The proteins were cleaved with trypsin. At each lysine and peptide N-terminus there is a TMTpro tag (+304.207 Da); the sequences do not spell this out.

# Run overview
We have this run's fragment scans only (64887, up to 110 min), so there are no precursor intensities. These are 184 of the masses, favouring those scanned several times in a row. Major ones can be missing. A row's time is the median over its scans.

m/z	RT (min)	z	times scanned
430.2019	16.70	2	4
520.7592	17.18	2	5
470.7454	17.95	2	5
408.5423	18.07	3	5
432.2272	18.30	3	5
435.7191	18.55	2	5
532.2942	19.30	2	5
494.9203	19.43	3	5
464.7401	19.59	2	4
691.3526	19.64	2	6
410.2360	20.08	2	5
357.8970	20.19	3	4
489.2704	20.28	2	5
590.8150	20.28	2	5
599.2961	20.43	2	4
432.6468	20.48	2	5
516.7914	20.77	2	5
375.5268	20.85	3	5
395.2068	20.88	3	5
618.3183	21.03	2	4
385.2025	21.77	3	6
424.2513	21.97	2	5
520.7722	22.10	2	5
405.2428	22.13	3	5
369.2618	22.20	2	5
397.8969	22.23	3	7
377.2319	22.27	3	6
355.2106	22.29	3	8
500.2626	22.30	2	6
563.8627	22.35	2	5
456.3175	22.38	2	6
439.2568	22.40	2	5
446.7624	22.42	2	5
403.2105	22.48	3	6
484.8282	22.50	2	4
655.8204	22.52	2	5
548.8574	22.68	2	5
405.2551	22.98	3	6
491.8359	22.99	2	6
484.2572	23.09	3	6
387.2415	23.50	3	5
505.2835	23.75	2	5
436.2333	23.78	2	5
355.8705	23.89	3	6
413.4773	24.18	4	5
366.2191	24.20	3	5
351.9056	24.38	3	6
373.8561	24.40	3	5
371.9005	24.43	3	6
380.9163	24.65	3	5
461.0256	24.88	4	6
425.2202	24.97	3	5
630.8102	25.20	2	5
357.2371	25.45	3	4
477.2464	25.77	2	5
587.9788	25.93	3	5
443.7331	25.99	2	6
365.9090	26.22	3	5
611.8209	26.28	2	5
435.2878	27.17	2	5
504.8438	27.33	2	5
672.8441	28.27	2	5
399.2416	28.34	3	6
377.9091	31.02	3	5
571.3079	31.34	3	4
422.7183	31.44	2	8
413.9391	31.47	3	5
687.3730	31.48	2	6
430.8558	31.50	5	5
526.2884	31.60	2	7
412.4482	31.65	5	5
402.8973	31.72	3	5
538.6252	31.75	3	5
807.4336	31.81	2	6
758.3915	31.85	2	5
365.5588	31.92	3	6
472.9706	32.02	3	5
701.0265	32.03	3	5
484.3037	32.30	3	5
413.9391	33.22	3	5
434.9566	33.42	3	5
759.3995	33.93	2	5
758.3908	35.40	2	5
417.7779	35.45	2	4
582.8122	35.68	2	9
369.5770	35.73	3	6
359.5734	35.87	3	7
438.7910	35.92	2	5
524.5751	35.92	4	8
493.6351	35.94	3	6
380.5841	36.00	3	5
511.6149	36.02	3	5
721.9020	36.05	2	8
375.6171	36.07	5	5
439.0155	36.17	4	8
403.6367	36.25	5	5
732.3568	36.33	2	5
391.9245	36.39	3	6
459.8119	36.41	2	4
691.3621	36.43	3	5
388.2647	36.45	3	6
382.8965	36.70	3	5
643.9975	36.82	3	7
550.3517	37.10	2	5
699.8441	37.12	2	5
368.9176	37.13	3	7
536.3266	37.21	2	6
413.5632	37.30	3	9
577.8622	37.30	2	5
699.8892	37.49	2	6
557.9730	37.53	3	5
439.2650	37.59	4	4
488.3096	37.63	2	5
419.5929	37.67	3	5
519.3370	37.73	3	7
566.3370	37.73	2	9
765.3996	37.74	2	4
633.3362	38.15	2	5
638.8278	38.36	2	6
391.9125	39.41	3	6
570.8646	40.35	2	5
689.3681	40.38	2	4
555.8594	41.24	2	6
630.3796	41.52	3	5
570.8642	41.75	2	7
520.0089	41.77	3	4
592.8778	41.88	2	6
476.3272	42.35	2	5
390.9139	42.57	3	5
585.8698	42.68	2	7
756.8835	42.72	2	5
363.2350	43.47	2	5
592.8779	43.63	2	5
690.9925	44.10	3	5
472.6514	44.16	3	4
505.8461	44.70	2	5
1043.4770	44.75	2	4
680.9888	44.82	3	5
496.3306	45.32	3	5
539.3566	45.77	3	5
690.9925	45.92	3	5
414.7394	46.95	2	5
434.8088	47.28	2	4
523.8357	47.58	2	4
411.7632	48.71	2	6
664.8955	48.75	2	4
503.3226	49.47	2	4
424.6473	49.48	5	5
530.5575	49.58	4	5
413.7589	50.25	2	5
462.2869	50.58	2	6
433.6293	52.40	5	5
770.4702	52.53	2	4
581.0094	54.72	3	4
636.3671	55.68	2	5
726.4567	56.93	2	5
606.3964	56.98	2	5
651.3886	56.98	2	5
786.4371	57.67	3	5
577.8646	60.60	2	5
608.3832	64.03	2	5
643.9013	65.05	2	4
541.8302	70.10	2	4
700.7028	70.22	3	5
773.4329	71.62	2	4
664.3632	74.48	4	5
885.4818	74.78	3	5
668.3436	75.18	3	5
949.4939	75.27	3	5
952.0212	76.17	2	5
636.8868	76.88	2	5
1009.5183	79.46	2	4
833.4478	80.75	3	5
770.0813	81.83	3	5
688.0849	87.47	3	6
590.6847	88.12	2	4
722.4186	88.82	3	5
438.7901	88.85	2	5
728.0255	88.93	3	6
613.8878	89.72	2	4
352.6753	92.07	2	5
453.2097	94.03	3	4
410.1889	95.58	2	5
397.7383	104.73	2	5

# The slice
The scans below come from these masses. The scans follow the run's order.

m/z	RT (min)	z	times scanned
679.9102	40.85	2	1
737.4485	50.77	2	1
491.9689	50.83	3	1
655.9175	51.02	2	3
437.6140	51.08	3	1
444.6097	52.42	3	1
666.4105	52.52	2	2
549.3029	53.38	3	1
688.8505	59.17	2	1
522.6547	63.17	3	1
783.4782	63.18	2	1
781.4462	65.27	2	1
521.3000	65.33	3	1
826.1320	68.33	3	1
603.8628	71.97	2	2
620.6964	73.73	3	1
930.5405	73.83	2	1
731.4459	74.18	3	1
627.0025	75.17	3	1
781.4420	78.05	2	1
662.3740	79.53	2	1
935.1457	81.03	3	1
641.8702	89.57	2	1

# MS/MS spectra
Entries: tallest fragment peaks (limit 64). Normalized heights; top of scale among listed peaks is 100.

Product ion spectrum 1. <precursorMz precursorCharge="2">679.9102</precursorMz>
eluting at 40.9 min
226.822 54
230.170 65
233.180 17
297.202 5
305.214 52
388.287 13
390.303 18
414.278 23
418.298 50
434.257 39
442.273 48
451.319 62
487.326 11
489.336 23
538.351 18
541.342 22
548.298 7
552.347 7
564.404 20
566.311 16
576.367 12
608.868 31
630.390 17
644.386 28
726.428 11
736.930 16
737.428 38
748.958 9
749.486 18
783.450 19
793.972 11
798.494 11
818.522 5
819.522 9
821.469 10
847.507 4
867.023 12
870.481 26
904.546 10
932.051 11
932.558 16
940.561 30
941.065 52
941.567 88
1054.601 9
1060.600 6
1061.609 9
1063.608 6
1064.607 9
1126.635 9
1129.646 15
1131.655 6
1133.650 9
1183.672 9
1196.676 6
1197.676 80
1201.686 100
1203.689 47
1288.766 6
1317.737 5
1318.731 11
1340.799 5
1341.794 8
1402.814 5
Top candidate: IASGSTSK
Probability correct: 0.99
Annotated peaks:
y1: 451.319
y2: 538.351
y4: 726.428
y5: 783.450
y6: 870.481
b1: 418.298
b2: 489.336
b3: 576.367
b6: 821.469
a1: 390.303
whole tag: 305.214

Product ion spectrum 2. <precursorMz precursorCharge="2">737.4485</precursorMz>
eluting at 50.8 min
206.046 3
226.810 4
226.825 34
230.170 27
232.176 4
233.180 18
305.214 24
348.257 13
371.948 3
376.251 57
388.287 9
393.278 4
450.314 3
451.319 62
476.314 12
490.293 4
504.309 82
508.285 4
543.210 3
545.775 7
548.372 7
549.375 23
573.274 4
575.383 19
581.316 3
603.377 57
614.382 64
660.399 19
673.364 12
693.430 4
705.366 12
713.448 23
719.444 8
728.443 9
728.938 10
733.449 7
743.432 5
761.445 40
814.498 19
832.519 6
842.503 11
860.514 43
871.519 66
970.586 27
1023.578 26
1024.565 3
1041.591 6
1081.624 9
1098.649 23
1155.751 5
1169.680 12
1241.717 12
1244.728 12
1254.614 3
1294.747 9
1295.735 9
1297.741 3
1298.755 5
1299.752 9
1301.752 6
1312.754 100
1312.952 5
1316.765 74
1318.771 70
Top candidate: AQVGTVYK
Probability correct: 0.99
Annotated peaks:
y1: 451.319
y2: 614.382
y3: 713.448
y4: 814.498
y5: 871.519
y6: 970.586
y7: 1098.649
b1: 376.251
b2: 504.309
b3: 603.377
b4: 660.399
b5: 761.445
b6: 860.514
b7: 1023.578
y7-NH3: 1081.624
b5-H2O: 743.432
b6-H2O: 842.503
a1: 348.257
a2: 476.314
a3: 575.383
a5: 733.449
a6: 832.519
p-H2O(2+): 728.443
p-NH3(2+): 728.938
whole tag: 305.214

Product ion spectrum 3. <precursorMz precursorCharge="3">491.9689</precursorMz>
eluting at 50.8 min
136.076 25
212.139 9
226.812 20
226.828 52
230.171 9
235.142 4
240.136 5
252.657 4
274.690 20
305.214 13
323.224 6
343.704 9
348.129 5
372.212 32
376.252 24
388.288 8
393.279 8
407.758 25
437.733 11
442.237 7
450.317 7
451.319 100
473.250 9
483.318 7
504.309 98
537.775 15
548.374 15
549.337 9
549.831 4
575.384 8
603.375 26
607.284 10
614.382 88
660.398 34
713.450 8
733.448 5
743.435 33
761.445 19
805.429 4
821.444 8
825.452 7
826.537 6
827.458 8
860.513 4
Same neutral mass as scan 2, in a different charge state and at about the same time. Shared peaks include that scan's b2, b3, b4, b5, b6, y1, y2 and y3.
Top candidate: AQVGTVYK
Probability correct: 0.99
Annotated peaks:
y1: 451.319
y2: 614.382
y3: 713.450
y7(2+): 549.831
b1: 376.252
b2: 504.309
b3: 603.375
b4: 660.398
b5: 761.445
b6: 860.513
b5-H2O: 743.435
a3: 575.384
a5: 733.448
Y immonium: 136.076
whole tag: 305.214

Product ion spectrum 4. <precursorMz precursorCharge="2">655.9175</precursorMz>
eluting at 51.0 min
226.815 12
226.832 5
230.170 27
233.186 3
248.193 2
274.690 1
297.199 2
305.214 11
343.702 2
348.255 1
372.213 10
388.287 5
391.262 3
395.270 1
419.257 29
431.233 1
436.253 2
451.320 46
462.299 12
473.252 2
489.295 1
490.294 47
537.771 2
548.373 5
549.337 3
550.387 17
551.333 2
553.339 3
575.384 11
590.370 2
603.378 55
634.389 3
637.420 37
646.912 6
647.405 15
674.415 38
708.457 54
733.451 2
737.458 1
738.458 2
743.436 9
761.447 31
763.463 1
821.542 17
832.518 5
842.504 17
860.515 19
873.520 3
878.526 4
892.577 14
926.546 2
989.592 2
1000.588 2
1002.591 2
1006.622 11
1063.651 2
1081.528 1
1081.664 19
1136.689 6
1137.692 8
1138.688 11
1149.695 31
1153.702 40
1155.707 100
Top candidate: NAIASVK
Probability correct: 0.99
Annotated peaks:
y1: 451.320
y2: 550.387
y3: 637.420
y4: 708.457
y5: 821.542
y6: 892.577
b1: 419.257
b2: 490.294
b3: 603.378
b4: 674.415
b5: 761.447
b6: 860.515
b5-H2O: 743.436
b6-H2O: 842.504
a1: 391.262
a2: 462.299
a3: 575.384
a5: 733.451
a6: 832.518
p-H2O(2+): 646.912
p-NH3(2+): 647.405
whole tag: 305.214

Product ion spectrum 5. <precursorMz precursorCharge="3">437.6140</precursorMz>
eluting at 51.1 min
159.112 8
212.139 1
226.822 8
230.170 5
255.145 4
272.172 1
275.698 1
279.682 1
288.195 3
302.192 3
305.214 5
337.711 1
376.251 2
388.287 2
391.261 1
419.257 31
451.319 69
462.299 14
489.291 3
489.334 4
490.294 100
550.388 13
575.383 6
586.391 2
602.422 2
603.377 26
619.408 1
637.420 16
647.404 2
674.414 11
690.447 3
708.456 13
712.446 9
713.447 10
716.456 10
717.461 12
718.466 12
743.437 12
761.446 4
Same neutral mass as scan 4, in a different charge state and at about the same time. Shared peaks include scan 4's b2, b3, b4, b5, y1, y2, y3 and y4.
Top candidate: NAIASVK
Probability correct: 0.99
Annotated peaks:
y1: 451.319
y2: 550.388
y2(2+): 275.698
y3: 637.420
y4: 708.456
b1: 419.257
b2: 490.294
b3: 603.377
b4: 674.414
b5: 761.446
y3-H2O: 619.408
y4-H2O: 690.447
b5-H2O: 743.437
a1: 391.261
a2: 462.299
a3: 575.383
whole tag: 305.214

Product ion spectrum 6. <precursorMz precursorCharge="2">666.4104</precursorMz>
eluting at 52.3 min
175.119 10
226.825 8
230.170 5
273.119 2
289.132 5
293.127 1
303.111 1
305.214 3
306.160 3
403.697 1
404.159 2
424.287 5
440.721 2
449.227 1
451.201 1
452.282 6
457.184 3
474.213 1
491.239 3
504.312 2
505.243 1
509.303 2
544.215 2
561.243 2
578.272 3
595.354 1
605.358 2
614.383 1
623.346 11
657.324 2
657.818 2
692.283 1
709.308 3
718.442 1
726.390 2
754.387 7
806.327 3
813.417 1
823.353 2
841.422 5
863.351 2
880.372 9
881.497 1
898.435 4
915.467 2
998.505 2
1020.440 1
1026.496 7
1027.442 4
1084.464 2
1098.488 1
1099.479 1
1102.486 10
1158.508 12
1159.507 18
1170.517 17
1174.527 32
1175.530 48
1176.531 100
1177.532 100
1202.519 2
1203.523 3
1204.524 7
Top candidate: GAATLYK
Probability correct: 0.90
Annotated peaks:
y2: 614.383
b3: 504.312
b4: 605.358
b5: 718.442
b6: 881.497
whole tag: 305.214
Further peaks fit a co-eluting peptide: FGNMSGQMR (2+), giving y1 175.119, y2 306.160, y4 491.239, b2 509.303, y5 578.272, b3 623.346, y6 709.308, b4 754.387, y7 823.353, b5 841.422, y8 880.372, b7 1026.496

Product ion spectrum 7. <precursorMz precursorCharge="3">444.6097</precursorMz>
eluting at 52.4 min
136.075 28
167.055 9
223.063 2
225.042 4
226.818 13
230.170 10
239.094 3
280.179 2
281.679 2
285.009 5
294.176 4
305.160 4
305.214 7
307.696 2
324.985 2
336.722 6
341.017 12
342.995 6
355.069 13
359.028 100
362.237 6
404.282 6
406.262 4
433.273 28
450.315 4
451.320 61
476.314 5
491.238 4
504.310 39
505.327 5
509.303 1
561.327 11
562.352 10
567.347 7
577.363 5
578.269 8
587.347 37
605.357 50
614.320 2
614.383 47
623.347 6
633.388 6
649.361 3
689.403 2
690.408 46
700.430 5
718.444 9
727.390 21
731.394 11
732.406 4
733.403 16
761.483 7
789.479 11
Same neutral mass as scan 6, at another charge and at about the same time. Recurring here: scan 6's b3, b4, b5 and y2.
Top candidate: GAATLYK
Probability correct: 0.98
Annotated peaks:
y1: 451.320
y2: 614.383
y2(2+): 307.696
b1: 362.237
b2: 433.273
b3: 504.310
b4: 605.357
b5: 718.444
b4-H2O: 587.347
b5-H2O: 700.430
a3: 476.314
a4: 577.363
Y immonium: 136.075
whole tag: 305.214

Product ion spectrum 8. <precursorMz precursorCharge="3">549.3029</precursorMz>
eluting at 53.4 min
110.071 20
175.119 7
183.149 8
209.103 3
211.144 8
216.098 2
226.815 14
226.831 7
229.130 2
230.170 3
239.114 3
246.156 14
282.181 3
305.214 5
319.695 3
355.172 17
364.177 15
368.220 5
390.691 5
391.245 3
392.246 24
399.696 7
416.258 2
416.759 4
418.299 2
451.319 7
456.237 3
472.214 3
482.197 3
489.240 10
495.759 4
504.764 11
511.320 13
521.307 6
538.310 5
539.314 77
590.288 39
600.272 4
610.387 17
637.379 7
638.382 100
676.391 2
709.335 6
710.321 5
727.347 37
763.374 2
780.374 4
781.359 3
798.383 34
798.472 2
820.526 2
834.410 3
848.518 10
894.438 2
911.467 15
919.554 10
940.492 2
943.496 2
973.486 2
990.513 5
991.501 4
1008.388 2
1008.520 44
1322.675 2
Top candidate: SFVPLAHTNEAR
Probability correct: 0.99
Annotated peaks:
y1: 175.119
y2: 246.156
y4: 489.240
y5: 590.288
y6: 727.347
y6(2+): 364.177
y7: 798.383
y7(2+): 399.696
y8: 911.467
y8(2+): 456.237
y9: 1008.520
y9(2+): 504.764
b1: 392.246
b2: 539.314
b3: 638.382
b5: 848.518
b6: 919.554
y2-NH3: 229.130
y4-NH3: 472.214
y6-H2O: 709.335
y6-NH3: 710.321
y6-H2O(2+): 355.172
y7-H2O: 780.374
y7-NH3: 781.359
y7-H2O(2+): 390.691
y8-NH3: 894.438
y9-H2O: 990.513
y9-NH3: 991.501
y9-H2O(2+): 495.759
b2-H2O: 521.307
a2: 511.320
a3: 610.387
a5: 820.526
int PL-CO: 183.149
int AH: 209.103
int PL: 211.144
int TN: 216.098
int HT: 239.114
int PLA: 282.181
int HTNE: 482.197
H immonium: 110.071
whole tag: 305.214

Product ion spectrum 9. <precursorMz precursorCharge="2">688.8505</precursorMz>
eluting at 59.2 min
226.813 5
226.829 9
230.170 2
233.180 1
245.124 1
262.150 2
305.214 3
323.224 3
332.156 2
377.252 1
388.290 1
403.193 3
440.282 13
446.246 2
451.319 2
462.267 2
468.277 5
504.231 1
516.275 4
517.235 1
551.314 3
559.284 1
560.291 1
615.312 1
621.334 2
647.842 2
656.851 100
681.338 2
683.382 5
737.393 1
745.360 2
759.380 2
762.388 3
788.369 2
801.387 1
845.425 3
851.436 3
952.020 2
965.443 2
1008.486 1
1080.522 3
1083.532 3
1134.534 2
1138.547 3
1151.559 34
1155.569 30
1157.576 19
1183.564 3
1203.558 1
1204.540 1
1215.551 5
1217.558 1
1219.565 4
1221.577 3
Top candidate: YM(+15.99)WNLSSR
Probability correct: 0.90
Annotated peaks:
y2: 262.150
y4: 462.267
y6: 762.388
b1: 468.277
b2: 615.312
b3: 801.387
y2-NH3: 245.124
y3-NH3: 332.156
y5-NH3: 559.284
y6-NH3: 745.360
y7-CH4SO: 845.425
b2-CH4SO: 551.314
b3-CH4SO: 737.393
b4-CH4SO: 851.436
a1: 440.282
p-CH4SO(2+): 656.851
whole tag: 305.214

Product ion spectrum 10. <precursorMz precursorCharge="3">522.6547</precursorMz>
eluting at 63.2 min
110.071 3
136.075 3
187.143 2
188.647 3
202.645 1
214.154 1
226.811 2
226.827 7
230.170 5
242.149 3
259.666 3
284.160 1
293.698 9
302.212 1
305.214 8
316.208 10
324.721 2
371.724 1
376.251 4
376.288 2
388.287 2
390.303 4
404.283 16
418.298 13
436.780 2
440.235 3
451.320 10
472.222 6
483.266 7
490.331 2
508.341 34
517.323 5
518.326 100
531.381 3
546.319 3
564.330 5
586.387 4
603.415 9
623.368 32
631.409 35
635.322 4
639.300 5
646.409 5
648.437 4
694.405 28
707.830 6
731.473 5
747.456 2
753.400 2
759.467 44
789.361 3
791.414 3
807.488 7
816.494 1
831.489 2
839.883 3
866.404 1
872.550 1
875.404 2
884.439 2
Top candidate: VNIQIADGK
Probability correct: 0.99
Annotated peaks:
y1: 451.320
y2: 508.341
y3: 623.368
y4: 694.405
y5: 807.488
b1: 404.283
b2: 518.326
b3: 631.409
b4: 759.467
b5: 872.550
a1: 376.288
a2: 490.331
a3: 603.415
a4: 731.473
int IQ-CO: 214.154
int IQ: 242.149
whole tag: 305.214
Further peaks fit a co-eluting peptide: APLVMVVDHQR (3+), giving y3 440.235, b3 586.387, y6 753.400, b5 816.494, y7 884.439

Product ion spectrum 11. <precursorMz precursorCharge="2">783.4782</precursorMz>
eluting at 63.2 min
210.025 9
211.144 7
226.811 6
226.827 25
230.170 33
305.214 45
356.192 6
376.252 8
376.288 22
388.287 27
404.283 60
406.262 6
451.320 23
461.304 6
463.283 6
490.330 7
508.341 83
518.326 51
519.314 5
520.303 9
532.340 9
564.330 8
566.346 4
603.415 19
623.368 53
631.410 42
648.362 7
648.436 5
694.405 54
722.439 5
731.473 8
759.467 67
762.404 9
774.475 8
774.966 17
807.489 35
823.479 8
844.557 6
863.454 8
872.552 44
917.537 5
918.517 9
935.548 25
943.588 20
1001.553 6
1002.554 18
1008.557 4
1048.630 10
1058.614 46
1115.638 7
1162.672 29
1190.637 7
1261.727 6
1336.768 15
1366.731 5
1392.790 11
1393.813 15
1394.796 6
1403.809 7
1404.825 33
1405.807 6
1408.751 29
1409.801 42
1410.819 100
The same neutral mass as scan 10, at another charge and at about the same time. Shared peaks include scan 10's b3, b4, b5, y1, y2, y3, y4 and y5.
Top candidate: VNIQIADGK
Probability correct: 0.99
Annotated peaks:
y1: 451.320
y2: 508.341
y3: 623.368
y4: 694.405
y5: 807.489
y6: 935.548
y7: 1048.630
y8: 1162.672
b1: 404.283
b2: 518.326
b3: 631.410
b4: 759.467
b5: 872.552
b6: 943.588
b7: 1058.614
b8: 1115.638
y6-H2O: 917.537
y6-NH3: 918.517
a1: 376.288
a2: 490.330
a3: 603.415
a4: 731.473
a5: 844.557
p-H2O(2+): 774.475
p-NH3(2+): 774.966
int NIQ: 356.192
whole tag: 305.214

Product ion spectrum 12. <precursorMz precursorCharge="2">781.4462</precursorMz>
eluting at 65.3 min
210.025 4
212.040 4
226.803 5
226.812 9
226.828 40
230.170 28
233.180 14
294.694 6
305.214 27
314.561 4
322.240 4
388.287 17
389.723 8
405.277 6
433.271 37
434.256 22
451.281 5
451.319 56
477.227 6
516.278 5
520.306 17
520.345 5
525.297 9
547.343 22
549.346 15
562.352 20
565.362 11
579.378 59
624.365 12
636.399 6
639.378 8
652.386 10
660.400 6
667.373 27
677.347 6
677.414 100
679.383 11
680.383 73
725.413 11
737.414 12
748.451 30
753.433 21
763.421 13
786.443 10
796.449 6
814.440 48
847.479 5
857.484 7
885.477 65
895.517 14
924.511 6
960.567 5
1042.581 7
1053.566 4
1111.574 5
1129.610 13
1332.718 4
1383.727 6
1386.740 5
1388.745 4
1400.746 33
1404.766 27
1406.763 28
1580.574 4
Top candidate: QSFFAPEK
Probability correct: 0.99
Annotated peaks:
y1: 451.319
y3: 677.414
y4: 748.451
y5: 895.517
y6: 1042.581
y7: 1129.610
b1: 433.271
b2: 520.306
b3: 667.373
b4: 814.440
b5: 885.477
b7: 1111.574
y2-H2O: 562.352
a1: 405.277
a3: 639.378
a4: 786.443
a5: 857.484
whole tag: 305.214

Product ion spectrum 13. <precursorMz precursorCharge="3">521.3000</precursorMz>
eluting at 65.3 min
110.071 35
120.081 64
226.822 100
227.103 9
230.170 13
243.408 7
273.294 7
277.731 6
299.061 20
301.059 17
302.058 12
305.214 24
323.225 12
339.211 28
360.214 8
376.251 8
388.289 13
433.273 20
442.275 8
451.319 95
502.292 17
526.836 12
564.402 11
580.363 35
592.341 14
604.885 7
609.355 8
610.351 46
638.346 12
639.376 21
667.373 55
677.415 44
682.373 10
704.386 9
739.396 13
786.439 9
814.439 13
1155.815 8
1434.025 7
Same neutral mass as scan 12, in a different charge state and at about the same time. Recurring here: that scan's b1, b3, b4, y1 and y3.
Top candidate: QSFFAPEK
Probability correct: 0.99
Annotated peaks:
y1: 451.319
y2: 580.363
y3: 677.415
y3(2+): 339.211
b1: 433.273
b3: 667.373
b4: 814.439
b2-H2O: 502.292
a3: 639.376
int PE: 227.103
F immonium: 120.081
whole tag: 305.214

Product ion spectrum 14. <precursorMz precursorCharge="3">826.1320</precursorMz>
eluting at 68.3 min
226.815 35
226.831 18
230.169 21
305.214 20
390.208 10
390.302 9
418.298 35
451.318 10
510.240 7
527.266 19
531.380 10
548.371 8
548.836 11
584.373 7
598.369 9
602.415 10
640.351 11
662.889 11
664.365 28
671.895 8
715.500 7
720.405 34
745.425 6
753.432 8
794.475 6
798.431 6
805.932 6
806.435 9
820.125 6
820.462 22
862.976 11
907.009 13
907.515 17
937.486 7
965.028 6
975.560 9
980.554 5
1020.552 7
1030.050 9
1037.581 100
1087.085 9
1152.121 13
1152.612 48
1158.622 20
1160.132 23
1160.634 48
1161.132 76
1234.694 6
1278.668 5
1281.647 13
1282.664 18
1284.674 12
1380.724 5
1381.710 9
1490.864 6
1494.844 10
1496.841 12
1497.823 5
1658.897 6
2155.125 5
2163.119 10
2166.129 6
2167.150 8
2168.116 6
Top candidate: LMDKVEN(+0.98)GNIILHTNR
Probability correct: 0.99
Annotated peaks:
y3: 390.208
y4: 527.266
y5: 640.351
y6: 753.432
y8: 980.554
y9: 1037.581
y10: 1152.612
y11: 1281.647
y12: 1380.724
y13(2+): 907.009
y15(2+): 1030.050
b1: 418.298
b3: 664.365
b4(2+): 548.836
b5(2+): 598.369
b6(2+): 662.889
b7(2+): 720.405
b8: 1496.841
b9(2+): 805.932
b12(2+): 975.560
y4-NH3: 510.240
y9-NH3: 1020.552
a1: 390.302
p-H2O(3+): 820.125
p-NH3(3+): 820.462
whole tag: 305.214
b9(2+) isotope: 806.435
y13(2+) isotope: 907.515

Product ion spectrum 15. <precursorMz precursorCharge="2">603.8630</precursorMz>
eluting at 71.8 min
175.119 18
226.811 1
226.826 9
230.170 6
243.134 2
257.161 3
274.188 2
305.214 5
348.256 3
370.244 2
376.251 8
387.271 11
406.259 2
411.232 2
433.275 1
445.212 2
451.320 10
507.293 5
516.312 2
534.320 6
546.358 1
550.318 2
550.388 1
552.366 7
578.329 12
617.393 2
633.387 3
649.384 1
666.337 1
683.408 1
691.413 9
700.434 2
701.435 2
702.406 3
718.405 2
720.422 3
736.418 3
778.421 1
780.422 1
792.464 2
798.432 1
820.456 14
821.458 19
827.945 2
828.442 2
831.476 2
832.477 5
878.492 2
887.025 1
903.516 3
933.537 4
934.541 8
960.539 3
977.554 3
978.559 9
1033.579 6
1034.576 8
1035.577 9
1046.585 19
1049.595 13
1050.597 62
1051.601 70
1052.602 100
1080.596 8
Top candidate: AMALELVR
Probability correct: 0.99
Annotated peaks:
y1: 175.119
y2: 274.188
y3: 387.271
y4: 516.312
y6: 700.434
y7: 831.476
b1: 376.251
b2: 507.293
b3: 578.329
b4: 691.413
b5: 820.456
b6: 933.537
y2-NH3: 257.161
y3-NH3: 370.244
y6-NH3: 683.408
a1: 348.256
a5: 792.464
whole tag: 305.214

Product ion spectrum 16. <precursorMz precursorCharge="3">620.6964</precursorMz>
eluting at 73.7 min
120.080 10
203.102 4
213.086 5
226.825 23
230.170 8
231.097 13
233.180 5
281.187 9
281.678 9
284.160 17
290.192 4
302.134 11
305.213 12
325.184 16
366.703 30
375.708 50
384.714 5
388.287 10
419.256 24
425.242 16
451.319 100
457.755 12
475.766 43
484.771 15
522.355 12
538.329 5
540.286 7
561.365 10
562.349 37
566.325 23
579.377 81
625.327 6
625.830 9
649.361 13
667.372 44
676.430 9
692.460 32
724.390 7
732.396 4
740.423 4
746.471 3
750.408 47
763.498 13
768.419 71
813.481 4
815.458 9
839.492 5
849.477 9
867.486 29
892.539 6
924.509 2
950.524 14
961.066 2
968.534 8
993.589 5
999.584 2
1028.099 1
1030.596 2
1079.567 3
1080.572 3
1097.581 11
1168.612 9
Top candidate: NFTTVTEALQK
Probability correct: 0.99
Annotated peaks:
y1: 451.319
y2: 579.377
y2(2+): 290.192
y3: 692.460
y4: 763.498
y5: 892.539
y6: 993.589
b1: 419.256
b2: 566.325
b3: 667.372
b4: 768.419
b5: 867.486
b6: 968.534
b7: 1097.581
b8: 1168.612
y2-H2O: 561.365
y2-NH3: 562.349
y2-NH3(2+): 281.678
y4-NH3: 746.471
b3-H2O: 649.361
b4-H2O: 750.408
b5-H2O: 849.477
b6-H2O: 950.524
b7-H2O: 1079.567
a2: 538.329
a4: 740.423
a5: 839.492
int TT: 203.102
int TE-H2O: 213.086
int TE: 231.097
int TEA: 302.134
F immonium: 120.080
whole tag: 305.213
b7-H2O isotope: 1080.572

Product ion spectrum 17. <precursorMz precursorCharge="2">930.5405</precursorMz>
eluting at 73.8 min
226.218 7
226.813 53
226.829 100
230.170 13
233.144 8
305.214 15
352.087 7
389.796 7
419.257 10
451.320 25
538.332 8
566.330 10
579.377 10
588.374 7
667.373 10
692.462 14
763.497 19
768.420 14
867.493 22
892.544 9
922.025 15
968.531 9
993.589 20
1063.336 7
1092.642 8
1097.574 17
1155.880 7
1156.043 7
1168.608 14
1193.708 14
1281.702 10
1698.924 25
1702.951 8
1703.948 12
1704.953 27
The same neutral mass as scan 16, at another charge and at about the same time. Recurring here: that scan's b7, b8, y1, y2, y3, y4, y5 and y6.
Top candidate: NFTTVTEALQK
Probability correct: 0.99
Annotated peaks:
y1: 451.320
y2: 579.377
y3: 692.462
y4: 763.497
y5: 892.544
y6: 993.589
y7: 1092.642
y8: 1193.708
b1: 419.257
b2: 566.330
b3: 667.373
b4: 768.420
b5: 867.493
b6: 968.531
b7: 1097.574
b8: 1168.608
b9: 1281.702
a2: 538.332
p-NH3(2+): 922.025
whole tag: 305.214

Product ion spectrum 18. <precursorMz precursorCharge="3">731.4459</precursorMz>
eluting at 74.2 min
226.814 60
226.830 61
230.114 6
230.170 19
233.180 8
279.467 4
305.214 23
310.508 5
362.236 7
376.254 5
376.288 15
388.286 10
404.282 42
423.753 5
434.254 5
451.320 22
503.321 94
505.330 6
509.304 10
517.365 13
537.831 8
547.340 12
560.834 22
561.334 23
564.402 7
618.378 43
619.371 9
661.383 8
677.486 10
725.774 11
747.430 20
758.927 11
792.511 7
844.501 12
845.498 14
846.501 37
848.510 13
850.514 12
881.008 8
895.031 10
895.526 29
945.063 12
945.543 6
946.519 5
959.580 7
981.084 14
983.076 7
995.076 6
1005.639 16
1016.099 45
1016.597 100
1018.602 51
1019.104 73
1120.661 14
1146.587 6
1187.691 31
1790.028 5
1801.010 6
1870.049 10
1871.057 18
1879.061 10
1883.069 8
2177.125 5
Top candidate: VTGGQVLLN(+0.98)GRDILK
Probability correct: 0.99
Annotated peaks:
y1: 451.320
y2: 564.402
y3: 677.486
y4: 792.511
y6: 1005.639
y6(2+): 503.321
y7: 1120.661
y7(2+): 560.834
y13(2+): 844.501
y14(2+): 895.031
b1: 404.282
b2: 505.330
b4: 619.371
b5: 747.430
b6: 846.501
b7: 959.580
b9: 1187.691
a1: 376.288
p-NH3(3+): 725.774
whole tag: 305.214
y7(2+) isotope: 561.334

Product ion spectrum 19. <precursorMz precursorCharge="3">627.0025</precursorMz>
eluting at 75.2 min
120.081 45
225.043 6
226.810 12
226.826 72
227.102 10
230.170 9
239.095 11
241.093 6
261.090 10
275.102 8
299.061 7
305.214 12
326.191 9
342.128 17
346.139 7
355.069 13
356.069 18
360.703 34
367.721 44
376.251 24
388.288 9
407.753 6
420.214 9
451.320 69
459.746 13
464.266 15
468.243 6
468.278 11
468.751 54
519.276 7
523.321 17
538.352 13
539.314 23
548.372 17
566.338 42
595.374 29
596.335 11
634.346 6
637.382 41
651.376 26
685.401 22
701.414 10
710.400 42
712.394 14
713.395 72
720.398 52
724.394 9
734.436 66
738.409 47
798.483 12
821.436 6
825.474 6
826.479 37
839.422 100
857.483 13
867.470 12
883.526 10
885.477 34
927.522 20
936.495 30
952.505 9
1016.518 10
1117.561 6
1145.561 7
Top candidate: AFQSFMEPADK
Probability correct: 0.99
Annotated peaks:
y1: 451.320
y3: 637.382
y4: 734.436
y4(2+): 367.721
b1: 376.251
b2: 523.321
b3: 651.376
b4: 738.409
b5: 885.477
b6: 1016.518
b7: 1145.561
b3-NH3: 634.346
b4-H2O: 720.398
b5-H2O: 867.470
a5: 857.483
a7: 1117.561
F immonium: 120.081
whole tag: 305.214

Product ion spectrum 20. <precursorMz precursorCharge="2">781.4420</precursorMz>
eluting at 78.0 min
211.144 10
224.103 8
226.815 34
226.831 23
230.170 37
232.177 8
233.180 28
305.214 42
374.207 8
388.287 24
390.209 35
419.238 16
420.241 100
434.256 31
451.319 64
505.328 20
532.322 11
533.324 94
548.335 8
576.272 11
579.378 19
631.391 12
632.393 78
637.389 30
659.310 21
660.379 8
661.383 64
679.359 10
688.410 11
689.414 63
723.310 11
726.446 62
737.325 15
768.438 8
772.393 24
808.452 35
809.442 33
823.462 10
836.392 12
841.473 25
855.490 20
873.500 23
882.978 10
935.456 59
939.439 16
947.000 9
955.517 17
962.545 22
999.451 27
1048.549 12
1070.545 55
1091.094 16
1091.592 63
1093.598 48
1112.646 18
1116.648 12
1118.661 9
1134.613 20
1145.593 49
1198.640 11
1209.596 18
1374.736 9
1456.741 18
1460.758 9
Top candidate: unassigned
A peptide near this m/z would explain some peaks: EVVGPSFNPIYIM(+15.99)ADSGAR (3+), giving y4 390.209, b2 533.324, y6 576.272, b3 632.393, b4 689.414, y7 723.310, y8 836.392, b6 873.500, y9 999.451, b8 1134.613, y11 1209.596

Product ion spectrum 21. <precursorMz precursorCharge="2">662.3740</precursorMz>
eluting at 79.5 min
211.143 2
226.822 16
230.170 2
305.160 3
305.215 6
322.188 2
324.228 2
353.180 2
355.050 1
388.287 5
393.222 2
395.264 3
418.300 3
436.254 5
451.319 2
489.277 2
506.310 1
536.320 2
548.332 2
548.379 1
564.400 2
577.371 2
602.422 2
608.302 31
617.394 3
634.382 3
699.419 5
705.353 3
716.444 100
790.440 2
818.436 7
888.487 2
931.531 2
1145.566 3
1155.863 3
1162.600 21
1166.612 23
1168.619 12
Top candidate: MGDPILAFR
Probability correct: 0.99
Annotated peaks:
y2: 322.188
y3: 393.222
y4: 506.310
y6: 716.444
y8: 888.487
b1: 436.254
b3: 608.302
b4: 705.353
b5: 818.436
b6: 931.531
y2-NH3: 305.160
y4-NH3: 489.277
y6-NH3: 699.419
a5: 790.440
int PI: 211.143
int PIL: 324.228
int PILA: 395.264
whole tag: 305.215

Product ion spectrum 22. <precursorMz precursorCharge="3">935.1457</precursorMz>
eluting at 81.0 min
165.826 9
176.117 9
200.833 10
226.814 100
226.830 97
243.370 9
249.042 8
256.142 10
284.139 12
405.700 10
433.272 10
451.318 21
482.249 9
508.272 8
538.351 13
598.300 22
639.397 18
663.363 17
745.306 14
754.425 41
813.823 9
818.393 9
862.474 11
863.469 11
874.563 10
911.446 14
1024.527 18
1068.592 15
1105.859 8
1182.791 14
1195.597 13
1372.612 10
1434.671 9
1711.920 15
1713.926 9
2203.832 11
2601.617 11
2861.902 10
Top candidate: GETAM(+15.99)TINGPWAWSNIDTSK
Probability correct: 0.90
Annotated peaks:
y1: 451.318
y2: 538.351
y3: 639.397
y4: 754.425
y7: 1068.592
b4: 663.363
b6: 911.446
b7: 1024.527
b9: 1195.597

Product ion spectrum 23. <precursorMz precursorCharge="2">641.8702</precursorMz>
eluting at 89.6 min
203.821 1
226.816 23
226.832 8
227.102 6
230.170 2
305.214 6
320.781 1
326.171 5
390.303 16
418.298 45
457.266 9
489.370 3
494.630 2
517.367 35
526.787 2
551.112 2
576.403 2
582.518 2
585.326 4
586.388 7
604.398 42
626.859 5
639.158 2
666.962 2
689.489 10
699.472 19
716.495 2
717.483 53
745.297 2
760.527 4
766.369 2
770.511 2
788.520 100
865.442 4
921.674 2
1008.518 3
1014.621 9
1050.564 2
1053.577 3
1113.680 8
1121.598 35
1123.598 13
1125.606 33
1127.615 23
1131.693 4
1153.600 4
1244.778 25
Top candidate: LVSIEDFR
Probability correct: 0.45
Annotated peaks:
y6: 766.369
y7: 865.442
b1: 418.298
b2: 517.367
b3: 604.398
b4: 717.483
b3-H2O: 586.388
b4-H2O: 699.472
a1: 390.303
a2: 489.370
a3: 576.403
a4: 689.489
whole tag: 305.214

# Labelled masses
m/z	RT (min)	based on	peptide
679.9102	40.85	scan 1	IASGSTSK
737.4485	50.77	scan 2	AQVGTVYK
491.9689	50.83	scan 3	AQVGTVYK
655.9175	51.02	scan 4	NAIASVK
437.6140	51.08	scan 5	NAIASVK
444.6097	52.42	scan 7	GAATLYK
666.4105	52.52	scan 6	GAATLYK
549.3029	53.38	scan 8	SFVPLAHTNEAR
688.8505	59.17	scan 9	YM(+15.99)WNLSSR
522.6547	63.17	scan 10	VNIQIADGK
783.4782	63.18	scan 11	VNIQIADGK
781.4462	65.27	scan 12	QSFFAPEK
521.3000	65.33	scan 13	QSFFAPEK
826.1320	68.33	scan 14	LMDKVEN(+0.98)GNIILHTNR
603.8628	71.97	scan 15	AMALELVR
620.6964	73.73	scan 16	NFTTVTEALQK
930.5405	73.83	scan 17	NFTTVTEALQK
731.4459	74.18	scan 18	VTGGQVLLN(+0.98)GRDILK
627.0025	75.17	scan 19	AFQSFMEPADK
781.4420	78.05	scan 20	unlabelled
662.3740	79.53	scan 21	MGDPILAFR
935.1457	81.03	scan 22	GETAM(+15.99)TINGPWAWSNIDTSK
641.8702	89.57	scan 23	LVSIEDFR (only a guess)